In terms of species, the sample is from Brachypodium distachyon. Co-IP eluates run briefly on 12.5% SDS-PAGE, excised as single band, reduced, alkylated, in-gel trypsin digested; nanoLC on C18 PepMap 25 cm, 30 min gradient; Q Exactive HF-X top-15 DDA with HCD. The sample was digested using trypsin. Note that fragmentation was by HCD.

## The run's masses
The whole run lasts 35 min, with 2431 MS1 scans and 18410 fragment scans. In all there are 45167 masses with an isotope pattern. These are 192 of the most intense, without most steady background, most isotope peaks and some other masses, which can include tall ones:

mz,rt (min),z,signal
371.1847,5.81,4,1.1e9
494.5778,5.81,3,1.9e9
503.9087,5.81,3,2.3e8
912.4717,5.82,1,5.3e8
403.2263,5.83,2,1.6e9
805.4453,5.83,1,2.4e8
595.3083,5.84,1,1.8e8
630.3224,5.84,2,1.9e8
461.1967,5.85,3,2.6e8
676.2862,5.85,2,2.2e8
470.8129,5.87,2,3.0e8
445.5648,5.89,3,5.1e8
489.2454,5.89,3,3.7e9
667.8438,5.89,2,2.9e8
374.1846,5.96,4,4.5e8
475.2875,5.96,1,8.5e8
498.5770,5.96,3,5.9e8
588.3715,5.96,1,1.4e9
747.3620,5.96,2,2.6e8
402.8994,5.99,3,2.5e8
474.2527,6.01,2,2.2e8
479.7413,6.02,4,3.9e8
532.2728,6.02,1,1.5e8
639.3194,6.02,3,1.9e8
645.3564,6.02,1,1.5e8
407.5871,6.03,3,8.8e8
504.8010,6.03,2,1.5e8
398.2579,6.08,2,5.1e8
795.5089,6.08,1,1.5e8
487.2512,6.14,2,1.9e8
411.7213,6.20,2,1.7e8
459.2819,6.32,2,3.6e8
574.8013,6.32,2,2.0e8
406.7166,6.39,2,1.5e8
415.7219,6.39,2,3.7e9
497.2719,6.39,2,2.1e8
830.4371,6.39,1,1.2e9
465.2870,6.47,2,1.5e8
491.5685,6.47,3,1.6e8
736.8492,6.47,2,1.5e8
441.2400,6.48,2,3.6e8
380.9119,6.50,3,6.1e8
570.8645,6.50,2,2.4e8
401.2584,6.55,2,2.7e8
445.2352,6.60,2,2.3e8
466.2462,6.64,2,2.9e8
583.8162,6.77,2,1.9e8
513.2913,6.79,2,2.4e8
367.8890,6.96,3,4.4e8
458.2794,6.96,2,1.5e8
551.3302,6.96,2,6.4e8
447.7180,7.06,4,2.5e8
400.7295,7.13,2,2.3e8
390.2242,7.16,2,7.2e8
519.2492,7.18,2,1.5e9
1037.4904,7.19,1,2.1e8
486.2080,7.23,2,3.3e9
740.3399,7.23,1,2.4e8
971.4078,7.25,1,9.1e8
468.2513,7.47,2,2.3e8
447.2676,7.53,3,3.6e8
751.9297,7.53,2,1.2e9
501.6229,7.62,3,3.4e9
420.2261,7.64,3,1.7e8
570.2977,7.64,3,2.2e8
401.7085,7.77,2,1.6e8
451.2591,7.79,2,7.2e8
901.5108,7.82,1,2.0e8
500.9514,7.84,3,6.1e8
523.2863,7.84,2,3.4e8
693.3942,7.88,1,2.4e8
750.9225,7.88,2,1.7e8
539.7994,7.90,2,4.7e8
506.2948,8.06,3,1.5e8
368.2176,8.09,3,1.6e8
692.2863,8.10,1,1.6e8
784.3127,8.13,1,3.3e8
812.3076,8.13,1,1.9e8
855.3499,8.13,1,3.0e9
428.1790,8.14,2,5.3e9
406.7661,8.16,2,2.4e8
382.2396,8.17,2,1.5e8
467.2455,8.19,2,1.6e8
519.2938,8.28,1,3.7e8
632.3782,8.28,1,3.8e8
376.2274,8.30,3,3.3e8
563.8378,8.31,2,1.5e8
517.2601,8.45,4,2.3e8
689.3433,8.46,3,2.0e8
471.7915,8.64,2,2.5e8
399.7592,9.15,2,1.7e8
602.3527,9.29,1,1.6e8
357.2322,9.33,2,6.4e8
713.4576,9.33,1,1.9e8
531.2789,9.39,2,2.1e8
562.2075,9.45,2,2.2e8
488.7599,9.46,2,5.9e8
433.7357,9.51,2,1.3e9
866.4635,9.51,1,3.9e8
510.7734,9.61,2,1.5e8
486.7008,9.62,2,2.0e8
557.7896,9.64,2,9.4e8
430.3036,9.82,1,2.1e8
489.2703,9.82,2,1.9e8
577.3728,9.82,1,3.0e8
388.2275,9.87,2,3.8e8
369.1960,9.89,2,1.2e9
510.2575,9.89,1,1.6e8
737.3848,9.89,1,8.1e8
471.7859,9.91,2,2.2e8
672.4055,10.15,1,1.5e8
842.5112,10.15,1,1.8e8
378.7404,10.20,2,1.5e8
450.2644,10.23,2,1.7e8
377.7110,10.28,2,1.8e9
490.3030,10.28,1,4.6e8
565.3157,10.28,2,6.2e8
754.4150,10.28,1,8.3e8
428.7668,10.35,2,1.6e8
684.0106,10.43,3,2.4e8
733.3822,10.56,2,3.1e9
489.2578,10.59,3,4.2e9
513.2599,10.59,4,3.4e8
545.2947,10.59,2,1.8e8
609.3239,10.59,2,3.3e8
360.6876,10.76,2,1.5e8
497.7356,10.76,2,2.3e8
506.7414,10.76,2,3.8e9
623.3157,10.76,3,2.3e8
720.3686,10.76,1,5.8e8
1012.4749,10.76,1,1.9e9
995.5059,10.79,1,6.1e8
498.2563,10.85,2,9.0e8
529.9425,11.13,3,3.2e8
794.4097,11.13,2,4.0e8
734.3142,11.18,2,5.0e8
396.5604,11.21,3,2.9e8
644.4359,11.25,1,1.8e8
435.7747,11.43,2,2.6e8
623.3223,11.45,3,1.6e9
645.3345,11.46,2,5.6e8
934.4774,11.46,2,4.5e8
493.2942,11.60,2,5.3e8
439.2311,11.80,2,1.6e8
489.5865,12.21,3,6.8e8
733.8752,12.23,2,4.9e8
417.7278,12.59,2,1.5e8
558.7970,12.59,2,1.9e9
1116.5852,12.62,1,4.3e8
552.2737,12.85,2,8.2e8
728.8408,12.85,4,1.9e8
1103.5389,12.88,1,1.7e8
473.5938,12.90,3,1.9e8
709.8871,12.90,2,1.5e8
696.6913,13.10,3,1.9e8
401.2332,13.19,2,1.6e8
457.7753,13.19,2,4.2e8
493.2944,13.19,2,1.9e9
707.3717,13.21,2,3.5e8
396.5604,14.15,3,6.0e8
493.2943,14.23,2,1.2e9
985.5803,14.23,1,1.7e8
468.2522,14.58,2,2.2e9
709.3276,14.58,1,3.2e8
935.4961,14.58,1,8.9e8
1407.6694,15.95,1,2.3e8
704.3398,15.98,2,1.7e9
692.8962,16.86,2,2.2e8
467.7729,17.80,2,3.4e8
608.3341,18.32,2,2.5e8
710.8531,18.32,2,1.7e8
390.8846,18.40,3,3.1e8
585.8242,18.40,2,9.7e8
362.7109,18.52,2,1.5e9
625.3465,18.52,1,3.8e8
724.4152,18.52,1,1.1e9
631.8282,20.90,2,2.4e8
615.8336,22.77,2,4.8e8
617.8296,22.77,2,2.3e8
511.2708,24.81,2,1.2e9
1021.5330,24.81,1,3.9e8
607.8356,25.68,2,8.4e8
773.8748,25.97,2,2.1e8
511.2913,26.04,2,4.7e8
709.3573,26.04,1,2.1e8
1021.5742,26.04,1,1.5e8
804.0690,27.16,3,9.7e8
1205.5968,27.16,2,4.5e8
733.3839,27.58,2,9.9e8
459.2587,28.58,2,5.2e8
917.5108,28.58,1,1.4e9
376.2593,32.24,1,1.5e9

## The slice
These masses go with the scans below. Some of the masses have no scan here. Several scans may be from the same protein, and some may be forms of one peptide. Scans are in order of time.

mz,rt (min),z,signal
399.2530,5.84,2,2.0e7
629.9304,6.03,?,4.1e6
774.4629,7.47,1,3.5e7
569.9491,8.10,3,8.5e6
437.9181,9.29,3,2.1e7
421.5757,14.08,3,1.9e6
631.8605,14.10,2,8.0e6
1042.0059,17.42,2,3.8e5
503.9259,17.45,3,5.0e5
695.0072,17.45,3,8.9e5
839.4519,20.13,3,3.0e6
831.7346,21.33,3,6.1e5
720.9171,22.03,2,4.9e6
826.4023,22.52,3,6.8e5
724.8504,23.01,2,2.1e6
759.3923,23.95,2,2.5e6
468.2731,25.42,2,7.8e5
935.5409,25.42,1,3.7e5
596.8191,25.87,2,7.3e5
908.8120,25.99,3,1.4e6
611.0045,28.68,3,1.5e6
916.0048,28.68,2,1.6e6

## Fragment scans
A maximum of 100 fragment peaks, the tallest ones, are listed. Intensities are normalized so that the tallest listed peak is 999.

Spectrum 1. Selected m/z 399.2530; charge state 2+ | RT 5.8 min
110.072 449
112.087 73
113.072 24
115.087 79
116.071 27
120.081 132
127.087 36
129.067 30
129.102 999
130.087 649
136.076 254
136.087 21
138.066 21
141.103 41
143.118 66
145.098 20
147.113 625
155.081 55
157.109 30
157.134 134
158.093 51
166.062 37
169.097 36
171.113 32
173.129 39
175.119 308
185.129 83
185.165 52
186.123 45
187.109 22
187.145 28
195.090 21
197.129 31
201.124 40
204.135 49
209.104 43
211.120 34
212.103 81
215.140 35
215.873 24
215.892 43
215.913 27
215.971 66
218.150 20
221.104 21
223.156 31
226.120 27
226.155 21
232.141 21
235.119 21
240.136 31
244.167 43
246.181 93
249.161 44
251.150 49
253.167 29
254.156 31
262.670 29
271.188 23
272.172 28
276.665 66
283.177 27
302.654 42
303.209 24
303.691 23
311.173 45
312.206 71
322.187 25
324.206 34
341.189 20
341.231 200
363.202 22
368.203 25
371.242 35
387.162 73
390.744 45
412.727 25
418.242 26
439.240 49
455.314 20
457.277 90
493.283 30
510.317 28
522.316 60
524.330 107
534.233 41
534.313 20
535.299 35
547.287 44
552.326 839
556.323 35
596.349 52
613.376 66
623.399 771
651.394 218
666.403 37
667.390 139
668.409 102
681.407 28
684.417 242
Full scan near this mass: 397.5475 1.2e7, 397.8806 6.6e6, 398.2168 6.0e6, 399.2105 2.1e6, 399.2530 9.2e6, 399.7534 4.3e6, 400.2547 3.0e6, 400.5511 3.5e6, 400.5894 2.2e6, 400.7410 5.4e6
Fragment annotation:
147.113: y1
246.181: y2
457.277: y4
613.376: y5
684.417: y6
185.129: b2
341.231: b3
552.326: b5
276.665: b5++
651.394: b6
129.102: y1-H2O
130.087: y1-NH3
596.349: y5-NH3
667.390: y6-NH3
324.206: b3-NH3
534.313: b5-H2O
535.299: b5-NH3
157.134: a2
524.330: a5
623.399: a6
390.744: parent-NH3++
311.173: internal PNV
368.203: internal RPN
439.240: internal ARPN
112.087: R-NH3 immonium
Peptide call: LARPNVK
Certainty: 95%

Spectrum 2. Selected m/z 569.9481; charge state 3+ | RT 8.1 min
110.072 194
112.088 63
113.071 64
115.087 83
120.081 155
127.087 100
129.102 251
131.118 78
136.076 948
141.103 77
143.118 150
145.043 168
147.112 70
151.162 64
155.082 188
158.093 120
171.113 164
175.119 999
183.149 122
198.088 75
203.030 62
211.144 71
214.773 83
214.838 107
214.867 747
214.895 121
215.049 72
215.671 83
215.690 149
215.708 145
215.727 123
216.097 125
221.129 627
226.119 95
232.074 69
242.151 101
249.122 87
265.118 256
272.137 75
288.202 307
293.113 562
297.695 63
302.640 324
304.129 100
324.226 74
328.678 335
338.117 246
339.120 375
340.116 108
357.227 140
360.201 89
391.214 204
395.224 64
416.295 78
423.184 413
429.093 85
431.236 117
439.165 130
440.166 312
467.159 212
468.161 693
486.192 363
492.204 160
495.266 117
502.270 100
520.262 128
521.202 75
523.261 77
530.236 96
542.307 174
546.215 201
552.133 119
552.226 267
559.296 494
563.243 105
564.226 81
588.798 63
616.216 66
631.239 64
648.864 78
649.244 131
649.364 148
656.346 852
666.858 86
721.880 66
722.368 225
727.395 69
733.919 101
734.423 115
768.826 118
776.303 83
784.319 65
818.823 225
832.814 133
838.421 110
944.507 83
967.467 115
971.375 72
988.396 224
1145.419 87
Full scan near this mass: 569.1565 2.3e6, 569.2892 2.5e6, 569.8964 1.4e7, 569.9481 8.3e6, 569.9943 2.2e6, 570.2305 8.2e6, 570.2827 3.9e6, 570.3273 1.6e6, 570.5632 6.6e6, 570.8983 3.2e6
Fragment annotation: none made
Peptide call: no confident match

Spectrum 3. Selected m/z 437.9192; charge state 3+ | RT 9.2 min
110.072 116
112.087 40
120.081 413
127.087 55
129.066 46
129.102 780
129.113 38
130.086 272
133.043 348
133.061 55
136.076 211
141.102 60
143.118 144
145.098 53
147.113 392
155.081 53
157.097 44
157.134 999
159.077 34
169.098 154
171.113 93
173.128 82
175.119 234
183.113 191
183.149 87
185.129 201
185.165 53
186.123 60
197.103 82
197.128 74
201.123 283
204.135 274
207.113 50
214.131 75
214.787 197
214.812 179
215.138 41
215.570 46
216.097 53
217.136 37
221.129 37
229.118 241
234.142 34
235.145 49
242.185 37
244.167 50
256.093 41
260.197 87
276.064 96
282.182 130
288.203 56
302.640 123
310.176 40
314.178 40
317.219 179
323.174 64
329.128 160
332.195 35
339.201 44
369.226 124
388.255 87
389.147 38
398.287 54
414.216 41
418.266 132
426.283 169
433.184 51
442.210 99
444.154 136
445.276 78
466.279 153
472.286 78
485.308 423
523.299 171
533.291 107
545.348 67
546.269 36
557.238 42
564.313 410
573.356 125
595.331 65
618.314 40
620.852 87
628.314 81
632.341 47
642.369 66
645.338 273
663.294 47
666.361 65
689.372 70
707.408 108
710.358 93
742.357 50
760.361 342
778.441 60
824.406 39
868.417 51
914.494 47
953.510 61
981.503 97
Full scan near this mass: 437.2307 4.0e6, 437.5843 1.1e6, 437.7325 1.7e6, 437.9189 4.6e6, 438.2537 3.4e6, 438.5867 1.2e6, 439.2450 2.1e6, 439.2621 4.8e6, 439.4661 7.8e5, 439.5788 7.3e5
Fragment annotation:
147.113: y1
260.197: y2
418.266: y4
533.291: y5
914.494: y9
564.313: y11++
620.852: y12++
185.129: b2
666.361: b7
129.102: y1-H2O
130.086: y1-NH3
242.185: y2-H2O
201.123: y4-NH3++
157.134: a2
112.087: R-NH3 immonium
129.113: R immonium
Peptide call: ALGRPNGIDGTLK
Certainty: 99%
Apparently also in the isolation window: LDC[+57.0215]PAIGK (2+, m/z 437.23): y2 204.135, b2 229.118, y3 317.219, y4 388.255, b3 389.147, y5 485.308, b5 557.238, y6 645.338, y7 760.361

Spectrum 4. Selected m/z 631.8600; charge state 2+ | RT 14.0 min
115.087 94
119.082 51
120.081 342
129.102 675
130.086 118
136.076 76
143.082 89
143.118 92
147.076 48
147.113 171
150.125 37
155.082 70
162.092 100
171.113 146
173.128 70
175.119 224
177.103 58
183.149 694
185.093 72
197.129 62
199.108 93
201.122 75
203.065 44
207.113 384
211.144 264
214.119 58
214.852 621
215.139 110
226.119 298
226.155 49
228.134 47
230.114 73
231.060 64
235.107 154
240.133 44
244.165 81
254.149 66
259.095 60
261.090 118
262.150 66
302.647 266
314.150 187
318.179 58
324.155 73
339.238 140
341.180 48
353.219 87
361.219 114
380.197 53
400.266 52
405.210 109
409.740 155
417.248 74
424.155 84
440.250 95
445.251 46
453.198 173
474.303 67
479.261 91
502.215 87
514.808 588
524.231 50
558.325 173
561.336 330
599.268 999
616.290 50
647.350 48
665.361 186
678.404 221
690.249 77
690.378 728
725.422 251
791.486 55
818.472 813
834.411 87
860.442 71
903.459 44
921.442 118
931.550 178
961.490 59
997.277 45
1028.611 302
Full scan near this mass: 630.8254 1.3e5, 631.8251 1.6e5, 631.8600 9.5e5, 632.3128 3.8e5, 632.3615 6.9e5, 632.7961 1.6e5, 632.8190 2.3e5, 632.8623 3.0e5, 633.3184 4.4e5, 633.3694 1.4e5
Fragment annotation:
175.119: y1
262.150: y2
361.219: y3
474.303: y4
561.336: y5
690.378: y6
818.472: y7
409.740: y7++
931.550: y8
1028.611: y9
514.808: y9++
558.325: y10++
235.107: b2
314.150: b3-H2O
207.113: a2
339.238: internal PIK
120.081: F immonium
Peptide call: FSPIKESIVSR
Certainty: 99%

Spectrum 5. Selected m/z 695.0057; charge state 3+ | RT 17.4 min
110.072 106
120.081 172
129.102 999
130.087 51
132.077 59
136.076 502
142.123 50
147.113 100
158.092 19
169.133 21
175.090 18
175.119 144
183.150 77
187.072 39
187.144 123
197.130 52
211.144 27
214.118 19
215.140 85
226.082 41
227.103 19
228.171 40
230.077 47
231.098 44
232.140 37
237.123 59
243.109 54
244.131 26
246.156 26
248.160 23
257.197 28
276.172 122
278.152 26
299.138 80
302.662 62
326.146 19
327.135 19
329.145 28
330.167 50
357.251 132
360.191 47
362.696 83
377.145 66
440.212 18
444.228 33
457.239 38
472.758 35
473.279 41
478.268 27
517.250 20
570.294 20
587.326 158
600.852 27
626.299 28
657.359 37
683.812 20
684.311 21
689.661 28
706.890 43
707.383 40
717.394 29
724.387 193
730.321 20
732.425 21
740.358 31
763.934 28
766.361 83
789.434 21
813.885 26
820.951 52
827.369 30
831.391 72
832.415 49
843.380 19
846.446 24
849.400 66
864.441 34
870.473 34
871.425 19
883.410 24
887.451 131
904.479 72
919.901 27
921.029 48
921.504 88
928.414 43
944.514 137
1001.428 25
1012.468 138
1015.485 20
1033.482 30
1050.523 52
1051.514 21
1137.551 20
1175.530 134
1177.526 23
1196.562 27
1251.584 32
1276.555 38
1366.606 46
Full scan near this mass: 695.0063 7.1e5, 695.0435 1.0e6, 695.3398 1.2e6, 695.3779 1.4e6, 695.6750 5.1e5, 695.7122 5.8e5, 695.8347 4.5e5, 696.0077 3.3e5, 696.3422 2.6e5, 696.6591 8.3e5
Fragment annotation:
175.119: y1
246.156: y2
473.279: y4
587.326: y5
724.387: y6
362.696: y6++
887.451: y7
444.228: y7++
1050.523: y8
1137.551: y9
1251.584: y10
626.299: y10++
1366.606: y11
683.812: y11++
740.358: y12++
813.885: y13++
928.414: y15++
228.171: b2
457.239: b4
302.662: b5++
717.394: b6
832.415: b7
1033.482: b9
517.250: b9++
1196.562: b10
158.092: y1-NH3
570.294: y5-NH3
919.901: y15-NH3++
211.144: b2-NH3
440.212: b4-NH3
1015.485: b9-H2O
329.145: internal VND
377.145: internal NDF
110.072: H immonium
120.081: F immonium
136.076: Y immonium
684.311: y11++ iso1
Peptide call: KVNDFLDNSYYHNNLAR
Certainty: 99%

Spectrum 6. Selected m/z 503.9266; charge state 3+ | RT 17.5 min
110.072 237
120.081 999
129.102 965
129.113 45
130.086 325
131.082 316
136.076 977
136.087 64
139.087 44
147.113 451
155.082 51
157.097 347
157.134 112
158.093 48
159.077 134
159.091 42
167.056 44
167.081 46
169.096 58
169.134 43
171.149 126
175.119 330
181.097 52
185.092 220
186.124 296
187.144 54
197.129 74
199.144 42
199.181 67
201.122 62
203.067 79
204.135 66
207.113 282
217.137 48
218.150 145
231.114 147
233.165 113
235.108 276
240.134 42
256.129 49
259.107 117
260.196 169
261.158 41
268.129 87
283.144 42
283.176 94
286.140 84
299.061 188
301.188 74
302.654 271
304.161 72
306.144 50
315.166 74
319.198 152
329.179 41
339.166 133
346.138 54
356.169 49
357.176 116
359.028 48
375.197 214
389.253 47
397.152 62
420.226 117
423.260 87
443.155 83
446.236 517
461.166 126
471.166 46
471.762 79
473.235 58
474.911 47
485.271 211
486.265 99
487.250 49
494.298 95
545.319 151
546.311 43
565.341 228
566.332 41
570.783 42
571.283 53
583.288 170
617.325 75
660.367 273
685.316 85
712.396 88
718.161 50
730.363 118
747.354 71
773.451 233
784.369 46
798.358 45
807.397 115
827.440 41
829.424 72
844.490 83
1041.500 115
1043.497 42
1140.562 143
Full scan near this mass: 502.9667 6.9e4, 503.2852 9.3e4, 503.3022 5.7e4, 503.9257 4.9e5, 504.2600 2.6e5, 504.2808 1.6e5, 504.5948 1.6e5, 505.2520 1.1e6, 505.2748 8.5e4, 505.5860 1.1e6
Fragment annotation:
147.113: y1
260.196: y2
423.260: y3
494.298: y4
565.341: y5
283.176: y5++
712.396: y6
827.440: y7
1043.497: y9
1140.562: y10
570.783: y10++
474.911: y13+++
185.092: b2
798.358: b8
129.102: y1-H2O
130.086: y1-NH3
167.081: b2-H2O
157.097: a2
306.144: internal AAY
120.081: F immonium
136.076: Y immonium
571.283: y10++ iso1
Peptide call: SPGKPSEDFAAYIK
Certainty: 99%

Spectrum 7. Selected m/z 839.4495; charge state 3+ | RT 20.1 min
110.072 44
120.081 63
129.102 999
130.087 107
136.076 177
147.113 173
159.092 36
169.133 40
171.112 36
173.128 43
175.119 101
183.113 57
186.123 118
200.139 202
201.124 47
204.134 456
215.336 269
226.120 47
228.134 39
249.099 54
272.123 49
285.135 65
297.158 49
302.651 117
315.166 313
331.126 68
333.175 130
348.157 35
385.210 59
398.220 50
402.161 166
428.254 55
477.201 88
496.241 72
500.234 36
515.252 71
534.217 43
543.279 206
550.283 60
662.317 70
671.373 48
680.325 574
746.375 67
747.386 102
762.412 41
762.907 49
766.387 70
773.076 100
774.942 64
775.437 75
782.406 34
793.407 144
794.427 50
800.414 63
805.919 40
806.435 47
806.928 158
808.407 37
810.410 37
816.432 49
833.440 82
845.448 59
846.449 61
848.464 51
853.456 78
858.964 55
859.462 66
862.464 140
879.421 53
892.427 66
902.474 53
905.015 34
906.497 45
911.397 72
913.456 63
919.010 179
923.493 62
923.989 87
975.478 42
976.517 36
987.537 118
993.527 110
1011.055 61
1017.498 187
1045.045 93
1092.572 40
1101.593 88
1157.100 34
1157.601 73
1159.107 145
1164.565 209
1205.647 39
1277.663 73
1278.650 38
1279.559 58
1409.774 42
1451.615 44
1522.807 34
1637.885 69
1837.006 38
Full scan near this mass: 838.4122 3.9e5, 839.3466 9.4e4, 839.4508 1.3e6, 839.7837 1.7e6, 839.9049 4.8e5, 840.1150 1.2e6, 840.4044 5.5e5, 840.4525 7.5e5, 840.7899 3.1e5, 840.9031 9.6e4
Fragment annotation:
147.113: y1
204.134: y2
333.175: y3
496.241: y4
680.325: y6
793.407: y7
906.497: y8
993.527: y9
858.964: y15++
923.493: y16++
987.537: y17++
1045.045: y18++
1101.593: y19++
1159.107: y20++
200.139: b2
315.166: b3
428.254: b4
543.279: b5
671.373: b6
800.414: b7
762.412: b13++
805.919: b14++
862.464: b15++
1837.006: b16
919.010: b16++
1011.055: b18++
1092.572: b19++
1157.100: b20++
129.102: y1-H2O
130.087: y1-NH3
186.123: y2-H2O
662.317: y6-H2O
183.113: b2-NH3
297.158: b3-H2O
782.406: b7-H2O
853.456: b15-H2O++
833.440: parent-H2O+++
173.128: internal LS-CO
201.124: internal LS
348.157: internal PSY
477.201: internal PSYE
534.217: internal PSYEG
136.076: Y immonium
762.907: b13++ iso1
859.462: y15++ iso1
923.989: y16++ iso1
1157.601: b20++ iso1
Peptide call: AKDLDKEERPEVLSILPSYEGK
Certainty: 99%

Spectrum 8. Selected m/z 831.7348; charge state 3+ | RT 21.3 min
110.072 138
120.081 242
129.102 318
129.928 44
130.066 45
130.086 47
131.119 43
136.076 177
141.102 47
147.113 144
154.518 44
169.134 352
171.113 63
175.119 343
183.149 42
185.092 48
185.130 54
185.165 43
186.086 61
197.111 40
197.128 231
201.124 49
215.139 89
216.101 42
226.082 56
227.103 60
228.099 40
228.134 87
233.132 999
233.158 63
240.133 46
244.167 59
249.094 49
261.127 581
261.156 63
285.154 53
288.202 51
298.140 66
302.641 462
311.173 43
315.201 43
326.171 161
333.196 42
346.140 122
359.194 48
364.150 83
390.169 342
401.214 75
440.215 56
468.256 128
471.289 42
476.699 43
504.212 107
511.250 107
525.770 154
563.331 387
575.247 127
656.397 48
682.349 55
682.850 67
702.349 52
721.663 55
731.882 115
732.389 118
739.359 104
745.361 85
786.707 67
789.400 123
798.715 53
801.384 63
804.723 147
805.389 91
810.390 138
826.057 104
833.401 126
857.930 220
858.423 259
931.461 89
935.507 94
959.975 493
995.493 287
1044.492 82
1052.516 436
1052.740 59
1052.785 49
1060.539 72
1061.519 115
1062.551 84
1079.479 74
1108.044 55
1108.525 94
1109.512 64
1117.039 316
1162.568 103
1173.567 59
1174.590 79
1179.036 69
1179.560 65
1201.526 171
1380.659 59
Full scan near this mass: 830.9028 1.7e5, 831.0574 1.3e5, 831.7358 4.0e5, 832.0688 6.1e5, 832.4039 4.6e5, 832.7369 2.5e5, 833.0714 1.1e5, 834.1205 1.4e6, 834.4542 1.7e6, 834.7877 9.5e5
Fragment annotation:
175.119: y1
288.202: y2
563.331: y4
935.507: y7
468.256: y7++
525.770: y8++
682.349: y11++
731.882: y12++
789.400: y13++
857.930: y14++
931.461: y15++
959.975: y16++
995.493: y17++
1052.516: y18++
1117.039: y19++
261.127: b2
390.169: b3
504.212: b4
575.247: b5
1108.525: y19-NH3++
197.128: b2-CH4SO
326.171: b3-CH4SO
440.215: b4-CH4SO
511.250: b5-CH4SO
233.132: a2
826.057: parent-NH3+++
185.130: internal IA
186.086: internal NA
110.072: H immonium
120.081: F immonium
682.850: y11++ iso1
732.389: y12++ iso1
Peptide call: M[+15.9949]LENAGFHDVIAEDRTDQFLR
Certainty: 99%

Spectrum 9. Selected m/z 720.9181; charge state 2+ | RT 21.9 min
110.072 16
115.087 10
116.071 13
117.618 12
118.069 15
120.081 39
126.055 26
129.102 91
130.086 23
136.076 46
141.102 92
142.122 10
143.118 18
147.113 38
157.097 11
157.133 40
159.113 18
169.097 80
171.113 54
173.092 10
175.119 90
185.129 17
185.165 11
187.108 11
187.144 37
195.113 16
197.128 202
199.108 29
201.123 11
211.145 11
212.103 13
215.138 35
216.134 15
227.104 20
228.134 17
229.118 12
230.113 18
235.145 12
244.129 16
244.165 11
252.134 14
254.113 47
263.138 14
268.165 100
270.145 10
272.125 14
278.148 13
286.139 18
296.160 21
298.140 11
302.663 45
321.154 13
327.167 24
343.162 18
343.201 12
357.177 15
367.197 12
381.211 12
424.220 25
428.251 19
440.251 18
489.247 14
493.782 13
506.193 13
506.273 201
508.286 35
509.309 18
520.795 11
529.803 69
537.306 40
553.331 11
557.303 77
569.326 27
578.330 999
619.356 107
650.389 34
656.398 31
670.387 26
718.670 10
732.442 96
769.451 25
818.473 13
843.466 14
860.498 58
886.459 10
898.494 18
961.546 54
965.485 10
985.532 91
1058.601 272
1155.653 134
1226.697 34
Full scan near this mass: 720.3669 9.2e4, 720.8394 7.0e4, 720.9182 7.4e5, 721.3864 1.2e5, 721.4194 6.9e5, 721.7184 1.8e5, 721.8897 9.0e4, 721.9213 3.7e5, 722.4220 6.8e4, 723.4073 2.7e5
Fragment annotation:
175.119: y1
506.273: y4
619.356: y5
732.442: y6
860.498: y7
961.546: y8
1058.601: y9
529.803: y9++
1155.653: y10
578.330: y10++
1226.697: y11
215.138: b2
321.154: y2-NH3
489.247: y4-NH3
843.466: y7-NH3
520.795: y9-H2O++
569.326: y10-H2O++
197.128: b2-H2O
268.165: b3-H2O
187.144: a2
141.102: internal AP-CO
169.097: internal AP
171.113: internal PT-CO
173.092: internal TA
195.113: internal PP
199.108: internal PT
211.145: internal LP
212.103: internal TQ-H2O
230.113: internal TQ
252.134: internal TAP-H2O
270.145: internal TAP
278.148: internal PPT-H2O
296.160: internal PPT
327.167: internal PTQ
367.197: internal TAPP
424.220: internal PPTQ
440.251: internal PTQI
537.306: internal PPTQI
553.331: internal PTQIL
650.389: internal PPTQIL
136.076: Y immonium
Peptide call: LTAPPTQILPAYR
Certainty: 99%

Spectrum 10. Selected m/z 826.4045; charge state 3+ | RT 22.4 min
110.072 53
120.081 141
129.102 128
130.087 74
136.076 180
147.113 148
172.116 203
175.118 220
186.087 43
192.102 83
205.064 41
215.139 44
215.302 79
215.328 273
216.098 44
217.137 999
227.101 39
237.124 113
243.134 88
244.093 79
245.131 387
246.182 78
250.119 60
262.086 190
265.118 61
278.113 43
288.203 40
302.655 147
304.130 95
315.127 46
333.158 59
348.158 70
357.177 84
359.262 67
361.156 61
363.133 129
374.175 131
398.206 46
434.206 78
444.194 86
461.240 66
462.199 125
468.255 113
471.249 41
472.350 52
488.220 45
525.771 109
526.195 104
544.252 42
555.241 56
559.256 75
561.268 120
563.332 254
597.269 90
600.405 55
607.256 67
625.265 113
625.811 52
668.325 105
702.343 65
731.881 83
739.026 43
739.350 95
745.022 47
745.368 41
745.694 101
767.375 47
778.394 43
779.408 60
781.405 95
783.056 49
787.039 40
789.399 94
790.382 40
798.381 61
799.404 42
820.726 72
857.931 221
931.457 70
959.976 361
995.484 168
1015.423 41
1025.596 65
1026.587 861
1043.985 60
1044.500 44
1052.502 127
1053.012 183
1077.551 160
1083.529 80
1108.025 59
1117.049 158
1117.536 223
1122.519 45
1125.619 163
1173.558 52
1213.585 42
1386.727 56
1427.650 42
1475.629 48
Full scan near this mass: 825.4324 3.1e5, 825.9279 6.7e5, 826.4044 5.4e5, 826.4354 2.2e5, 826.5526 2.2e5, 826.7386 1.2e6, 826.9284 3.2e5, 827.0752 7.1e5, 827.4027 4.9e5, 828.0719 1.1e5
Relative to scan 8, this peptide measures about 15.99 Da lighter. The peaks in common include scan 8's y12++, y13++, y14++, y15++, y16++, y17++, y18++ and y19++. Shifted by that mass: that scan's b2 to 245.131, b3 to 374.175, b4 to 488.220, b5 to 559.256.
Fragment annotation:
175.118: y1
288.203: y2
563.332: y4
779.408: y6
468.255: y7++
525.771: y8++
625.811: y10++
731.881: y12++
789.399: y13++
857.931: y14++
931.457: y15++
959.976: y16++
995.484: y17++
1052.502: y18++
1117.049: y19++
745.022: y19+++
1173.558: y20++
245.131: b2
374.175: b3
488.220: b4
559.256: b5
1015.423: b9
1427.650: b13
1043.985: y18-NH3++
1108.025: y19-H2O++
217.137: a2
820.726: parent-NH3+++
357.177: internal LEN
110.072: H immonium
120.081: F immonium
1053.012: y18++ iso1
Peptide call: MLENAGFHDVIAEDRTDQFLR
Certainty: 99%

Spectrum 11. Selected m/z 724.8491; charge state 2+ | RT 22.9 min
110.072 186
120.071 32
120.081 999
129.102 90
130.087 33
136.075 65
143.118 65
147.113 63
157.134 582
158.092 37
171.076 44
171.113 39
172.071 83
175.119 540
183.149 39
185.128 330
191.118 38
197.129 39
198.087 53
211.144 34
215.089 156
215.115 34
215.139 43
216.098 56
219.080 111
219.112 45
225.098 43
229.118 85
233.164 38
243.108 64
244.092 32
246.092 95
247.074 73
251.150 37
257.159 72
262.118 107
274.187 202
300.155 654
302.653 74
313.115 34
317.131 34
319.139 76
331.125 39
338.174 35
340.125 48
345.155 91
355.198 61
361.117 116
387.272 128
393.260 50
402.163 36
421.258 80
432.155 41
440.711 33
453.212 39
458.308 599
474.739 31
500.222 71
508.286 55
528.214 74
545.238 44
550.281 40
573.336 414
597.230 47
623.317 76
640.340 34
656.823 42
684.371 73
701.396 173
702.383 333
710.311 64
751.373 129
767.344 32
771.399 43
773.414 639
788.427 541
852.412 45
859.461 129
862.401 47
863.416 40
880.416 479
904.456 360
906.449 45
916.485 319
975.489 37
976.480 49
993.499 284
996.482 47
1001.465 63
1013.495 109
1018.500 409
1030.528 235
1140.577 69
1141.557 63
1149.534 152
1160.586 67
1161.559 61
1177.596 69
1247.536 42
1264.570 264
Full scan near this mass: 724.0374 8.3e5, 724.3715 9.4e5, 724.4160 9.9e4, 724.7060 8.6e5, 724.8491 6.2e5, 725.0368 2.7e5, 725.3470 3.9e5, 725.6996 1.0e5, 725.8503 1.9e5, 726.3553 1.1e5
Fragment annotation:
175.119: y1
274.187: y2
387.272: y3
458.308: y4
573.336: y5
702.383: y6
773.414: y7
904.456: y8
1018.500: y9
1149.534: y10
1264.570: y11
185.128: b2
300.155: b3
545.238: b5
158.092: y1-NH3
257.159: y2-NH3
684.371: y6-H2O
1001.465: y9-NH3
1247.536: y11-NH3
528.214: b5-NH3
157.134: a2
219.080: internal DM-CO
229.118: internal LD
246.092: internal MN
247.074: internal DM
317.131: internal NMA
361.117: internal DMN
Peptide call: ALDMNMAEDAIVR
Certainty: 99%

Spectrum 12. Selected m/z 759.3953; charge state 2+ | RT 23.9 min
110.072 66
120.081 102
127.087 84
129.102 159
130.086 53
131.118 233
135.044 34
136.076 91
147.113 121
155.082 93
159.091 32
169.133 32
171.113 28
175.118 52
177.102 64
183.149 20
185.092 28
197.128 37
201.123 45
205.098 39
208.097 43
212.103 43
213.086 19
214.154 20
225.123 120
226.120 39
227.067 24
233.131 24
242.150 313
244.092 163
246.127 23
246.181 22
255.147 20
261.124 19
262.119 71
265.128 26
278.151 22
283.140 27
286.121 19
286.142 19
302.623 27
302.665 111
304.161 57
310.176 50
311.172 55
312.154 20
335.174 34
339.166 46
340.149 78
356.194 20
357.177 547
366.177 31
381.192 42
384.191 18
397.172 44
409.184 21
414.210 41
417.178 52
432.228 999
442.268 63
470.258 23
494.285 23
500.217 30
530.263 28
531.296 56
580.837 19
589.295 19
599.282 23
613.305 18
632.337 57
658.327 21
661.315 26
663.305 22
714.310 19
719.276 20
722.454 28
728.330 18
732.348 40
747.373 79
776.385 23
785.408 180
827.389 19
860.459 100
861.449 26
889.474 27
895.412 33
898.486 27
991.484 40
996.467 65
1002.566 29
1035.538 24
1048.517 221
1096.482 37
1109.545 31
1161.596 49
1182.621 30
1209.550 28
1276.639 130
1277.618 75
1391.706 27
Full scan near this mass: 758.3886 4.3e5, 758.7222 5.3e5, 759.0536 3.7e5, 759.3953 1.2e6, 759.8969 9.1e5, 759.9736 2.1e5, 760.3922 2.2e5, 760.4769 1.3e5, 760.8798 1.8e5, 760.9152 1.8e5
Fragment annotation:
147.113: y1
278.151: y2
335.174: y3
432.228: y4
531.296: y5
632.337: y6
747.373: y7
860.459: y8
991.484: y9
1048.517: y10
1161.596: y11
1276.639: y12
242.150: b2
357.177: b3
470.258: b4
658.327: b6
129.102: y1-H2O
130.086: y1-NH3
261.124: y2-NH3
225.123: b2-NH3
339.166: b3-H2O
340.149: b3-NH3
214.154: a2
442.268: a4
127.087: internal PG-CO
155.082: internal PG
169.133: internal VP-CO
171.113: internal IG
197.128: internal VP
201.123: internal TV
244.092: internal QD
286.121: internal PGM
286.142: internal DIG
417.178: internal DIGM
Peptide call: LQDIGMIDTVPGMK
Certainty: 99%

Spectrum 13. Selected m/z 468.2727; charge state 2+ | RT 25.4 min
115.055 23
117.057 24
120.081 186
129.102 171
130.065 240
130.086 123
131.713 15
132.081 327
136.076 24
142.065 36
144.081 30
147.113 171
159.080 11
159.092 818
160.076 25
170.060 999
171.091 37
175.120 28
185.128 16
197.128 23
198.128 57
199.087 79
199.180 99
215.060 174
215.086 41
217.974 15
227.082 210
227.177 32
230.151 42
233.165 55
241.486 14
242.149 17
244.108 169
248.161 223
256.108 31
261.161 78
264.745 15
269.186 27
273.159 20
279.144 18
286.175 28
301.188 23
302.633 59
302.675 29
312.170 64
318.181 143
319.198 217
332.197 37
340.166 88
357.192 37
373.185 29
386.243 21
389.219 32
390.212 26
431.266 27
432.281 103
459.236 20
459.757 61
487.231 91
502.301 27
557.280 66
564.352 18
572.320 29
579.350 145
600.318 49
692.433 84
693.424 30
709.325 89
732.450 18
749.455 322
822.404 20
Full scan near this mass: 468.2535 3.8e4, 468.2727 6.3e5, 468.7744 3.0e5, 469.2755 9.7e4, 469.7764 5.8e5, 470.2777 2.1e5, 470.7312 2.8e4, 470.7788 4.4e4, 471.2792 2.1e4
Fragment annotation:
147.113: y1
248.161: y2
319.198: y3
432.281: y4
579.350: y5
692.433: y6
749.455: y7
244.108: b2
357.192: b3
129.102: y1-H2O
130.086: y1-NH3
230.151: y2-H2O
301.188: y3-H2O
459.757: parent-NH3++
185.128: internal IA
233.165: internal LF-CO
261.161: internal LF
286.175: internal IAT
318.181: internal GLF
332.197: internal FIA
431.266: internal GLFI
120.081: F immonium
159.092: W immonium
Peptide call: WGLFIATK
Certainty: 99%

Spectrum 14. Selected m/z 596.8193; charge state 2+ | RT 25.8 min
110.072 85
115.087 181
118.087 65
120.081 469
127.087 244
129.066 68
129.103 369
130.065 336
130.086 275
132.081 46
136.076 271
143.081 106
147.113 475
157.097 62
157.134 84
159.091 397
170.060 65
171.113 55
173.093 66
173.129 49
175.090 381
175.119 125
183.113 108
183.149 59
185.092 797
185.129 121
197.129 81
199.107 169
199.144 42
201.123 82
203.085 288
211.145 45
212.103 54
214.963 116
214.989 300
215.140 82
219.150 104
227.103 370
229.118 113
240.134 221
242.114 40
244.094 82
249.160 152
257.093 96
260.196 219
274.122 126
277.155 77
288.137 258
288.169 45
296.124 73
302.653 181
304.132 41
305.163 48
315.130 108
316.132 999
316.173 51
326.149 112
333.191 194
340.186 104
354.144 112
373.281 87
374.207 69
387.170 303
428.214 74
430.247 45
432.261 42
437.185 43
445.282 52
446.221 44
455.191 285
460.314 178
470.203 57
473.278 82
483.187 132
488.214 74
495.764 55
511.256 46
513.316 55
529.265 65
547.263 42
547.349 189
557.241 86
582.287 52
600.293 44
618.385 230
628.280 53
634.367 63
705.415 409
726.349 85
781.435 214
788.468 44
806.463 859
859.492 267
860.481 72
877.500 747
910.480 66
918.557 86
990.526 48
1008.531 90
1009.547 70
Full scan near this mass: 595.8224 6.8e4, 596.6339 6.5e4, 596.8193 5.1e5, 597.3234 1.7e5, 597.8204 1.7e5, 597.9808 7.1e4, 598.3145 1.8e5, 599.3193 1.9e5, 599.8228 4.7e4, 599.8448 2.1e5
Fragment annotation:
147.113: y1
260.196: y2
373.281: y3
460.314: y4
547.349: y5
618.385: y6
705.415: y7
806.463: y8
877.500: y9
1008.531: y10
185.092: b2
316.132: b3
387.170: b4
488.214: b5
129.103: y1-H2O
130.086: y1-NH3
859.492: y9-H2O
860.481: y9-NH3
430.247: y9-H2O++
990.526: y10-H2O
495.764: y10-H2O++
470.203: b5-H2O
557.241: b6-H2O
628.280: b7-H2O
157.097: a2
288.137: a3
173.093: internal AT
173.129: internal SL-CO
175.090: internal AM-CO
183.113: internal SL-H2O
201.123: internal SL
203.085: internal AM
274.122: internal AMA
304.132: internal MAT
Peptide call: [+42.0106]-AAMATSASSLLK
Certainty: 99%
Apparently also in the isolation window: GADAVFAFQLR (2+, m/z 597.82): b2 129.066, y1 175.119, b3 244.094, b4 315.130, y5 634.367, y6 781.435

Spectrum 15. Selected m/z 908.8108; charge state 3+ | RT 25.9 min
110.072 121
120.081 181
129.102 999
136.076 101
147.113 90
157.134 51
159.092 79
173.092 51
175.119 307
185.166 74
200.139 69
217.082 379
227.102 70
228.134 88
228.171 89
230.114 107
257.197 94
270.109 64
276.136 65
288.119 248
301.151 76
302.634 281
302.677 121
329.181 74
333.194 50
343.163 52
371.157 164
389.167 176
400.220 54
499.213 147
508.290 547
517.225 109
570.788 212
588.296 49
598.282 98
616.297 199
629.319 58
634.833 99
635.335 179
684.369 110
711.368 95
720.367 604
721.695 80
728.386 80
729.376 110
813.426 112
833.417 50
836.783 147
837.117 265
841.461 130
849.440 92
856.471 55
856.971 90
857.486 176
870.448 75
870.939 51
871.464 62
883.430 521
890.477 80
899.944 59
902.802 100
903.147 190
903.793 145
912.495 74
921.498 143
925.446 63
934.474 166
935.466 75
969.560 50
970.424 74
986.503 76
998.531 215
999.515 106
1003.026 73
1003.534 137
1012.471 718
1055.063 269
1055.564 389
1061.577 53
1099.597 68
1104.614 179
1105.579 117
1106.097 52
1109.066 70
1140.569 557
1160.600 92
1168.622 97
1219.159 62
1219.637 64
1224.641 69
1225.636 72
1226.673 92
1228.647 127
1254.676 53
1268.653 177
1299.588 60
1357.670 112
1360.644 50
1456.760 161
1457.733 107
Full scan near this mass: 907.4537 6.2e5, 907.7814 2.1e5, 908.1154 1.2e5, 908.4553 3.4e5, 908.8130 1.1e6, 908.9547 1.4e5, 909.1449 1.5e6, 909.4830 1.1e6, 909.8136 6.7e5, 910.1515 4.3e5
Fragment annotation: none made
Peptide call: no reliable match

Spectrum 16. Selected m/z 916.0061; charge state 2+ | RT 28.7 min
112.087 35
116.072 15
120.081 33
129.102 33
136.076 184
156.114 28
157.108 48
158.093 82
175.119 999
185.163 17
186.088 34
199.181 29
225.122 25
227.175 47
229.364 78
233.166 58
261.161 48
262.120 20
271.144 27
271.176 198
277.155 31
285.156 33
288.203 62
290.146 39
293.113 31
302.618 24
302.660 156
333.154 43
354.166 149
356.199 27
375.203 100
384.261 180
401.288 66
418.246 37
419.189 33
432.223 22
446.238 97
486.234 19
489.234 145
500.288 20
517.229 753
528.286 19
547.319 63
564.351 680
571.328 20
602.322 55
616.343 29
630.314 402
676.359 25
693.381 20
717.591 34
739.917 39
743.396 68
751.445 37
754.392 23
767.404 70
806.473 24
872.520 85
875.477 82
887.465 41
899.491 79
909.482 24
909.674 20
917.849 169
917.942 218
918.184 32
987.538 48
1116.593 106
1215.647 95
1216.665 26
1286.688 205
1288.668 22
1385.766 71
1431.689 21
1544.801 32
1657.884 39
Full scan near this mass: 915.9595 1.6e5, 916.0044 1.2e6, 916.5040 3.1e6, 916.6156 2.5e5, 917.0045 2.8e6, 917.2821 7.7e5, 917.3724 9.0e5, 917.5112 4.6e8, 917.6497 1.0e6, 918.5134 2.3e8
Fragment annotation:
175.119: y1
290.146: y2
419.189: y3
872.520: y7
987.538: y8
1116.593: y9
1215.647: y10
1286.688: y11
1385.766: y12
693.381: y12++
261.161: b2
375.203: b3
446.238: b4
616.343: b6
157.108: y1-H2O
158.093: y1-NH3
528.286: b5-NH3
233.166: a2
418.246: a4
285.156: internal NAV
333.154: internal FNA
432.223: internal FNAV
112.087: R-NH3 immonium
120.081: F immonium
Peptide call: LFNAVAVEDLIVKEDR
Certainty: 99%

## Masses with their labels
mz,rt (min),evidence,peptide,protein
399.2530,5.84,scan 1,LARPNVK,"Thiamine thiazole synthase, chloroplastic (I1GTU4)"
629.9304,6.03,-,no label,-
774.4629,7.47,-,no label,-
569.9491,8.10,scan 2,no label,-
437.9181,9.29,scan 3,ALGRPNGIDGTLK,"Thiamine thiazole synthase, chloroplastic (I1GTU4)"
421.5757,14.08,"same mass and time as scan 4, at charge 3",FSPIKESIVSR,"Thiamine thiazole synthase, chloroplastic (I1GTU4)"
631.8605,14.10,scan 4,FSPIKESIVSR,"Thiamine thiazole synthase, chloroplastic (I1GTU4)"
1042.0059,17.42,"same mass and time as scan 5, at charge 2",KVNDFLDNSYYHNNLAR,Peroxidase (I1HMS9)
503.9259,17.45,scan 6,SPGKPSEDFAAYIK,phosphoethanolamine N-methyltransferase (I1HGU5)
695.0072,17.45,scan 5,KVNDFLDNSYYHNNLAR,Peroxidase (I1HMS9)
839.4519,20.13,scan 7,AKDLDKEERPEVLSILPSYEGK,phosphoethanolamine N-methyltransferase (I1HGU5)
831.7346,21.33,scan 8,M[+15.9949]LENAGFHDVIAEDRTDQFLR,phosphoethanolamine N-methyltransferase (I1HGU5)
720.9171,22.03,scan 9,LTAPPTQILPAYR,Peroxidase (I1HMS9)
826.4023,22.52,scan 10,MLENAGFHDVIAEDRTDQFLR,phosphoethanolamine N-methyltransferase (I1HGU5)
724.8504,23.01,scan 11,ALDMNMAEDAIVR,"Thiamine thiazole synthase, chloroplastic (I1GTU4)"
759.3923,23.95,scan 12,LQDIGMIDTVPGMK,"Thiamine thiazole synthase, chloroplastic (I1GTU4)"
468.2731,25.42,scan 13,WGLFIATK,phosphoethanolamine N-methyltransferase (I1HGU5)
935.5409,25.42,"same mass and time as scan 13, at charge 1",WGLFIATK,phosphoethanolamine N-methyltransferase (I1HGU5)
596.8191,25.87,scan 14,[+42.0106]-AAMATSASSLLK,"Thiamine thiazole synthase, chloroplastic (I1GTU4)"
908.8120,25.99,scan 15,no label,-
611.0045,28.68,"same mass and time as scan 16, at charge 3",LFNAVAVEDLIVKEDR,"Thiamine thiazole synthase, chloroplastic (I1GTU4)"
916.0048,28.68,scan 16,LFNAVAVEDLIVKEDR,"Thiamine thiazole synthase, chloroplastic (I1GTU4)"

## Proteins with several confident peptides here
- Scans 1, 3, 4, 11, 12, 14 and 16: 7 peptides of Thiamine thiazole synthase, chloroplastic (LOC100841709, I1GTU4). These scans cover residues 2-13, 58-68, 174-196, 245-271 and 317-329 of its 352 residues.
- Scans 5 and 9: 2 peptides of Peroxidase (LOC100844881, I1HMS9). These scans cover residues 210-222 and 262-278 of its 342 residues.
- Scans 6, 7, 8, 10 and 13: 4 peptides of phosphoethanolamine N-methyltransferase (LOC100841832, I1HGU5). These scans cover residues 44-65, 400-413, 428-448 and 494-501 of its 501 residues.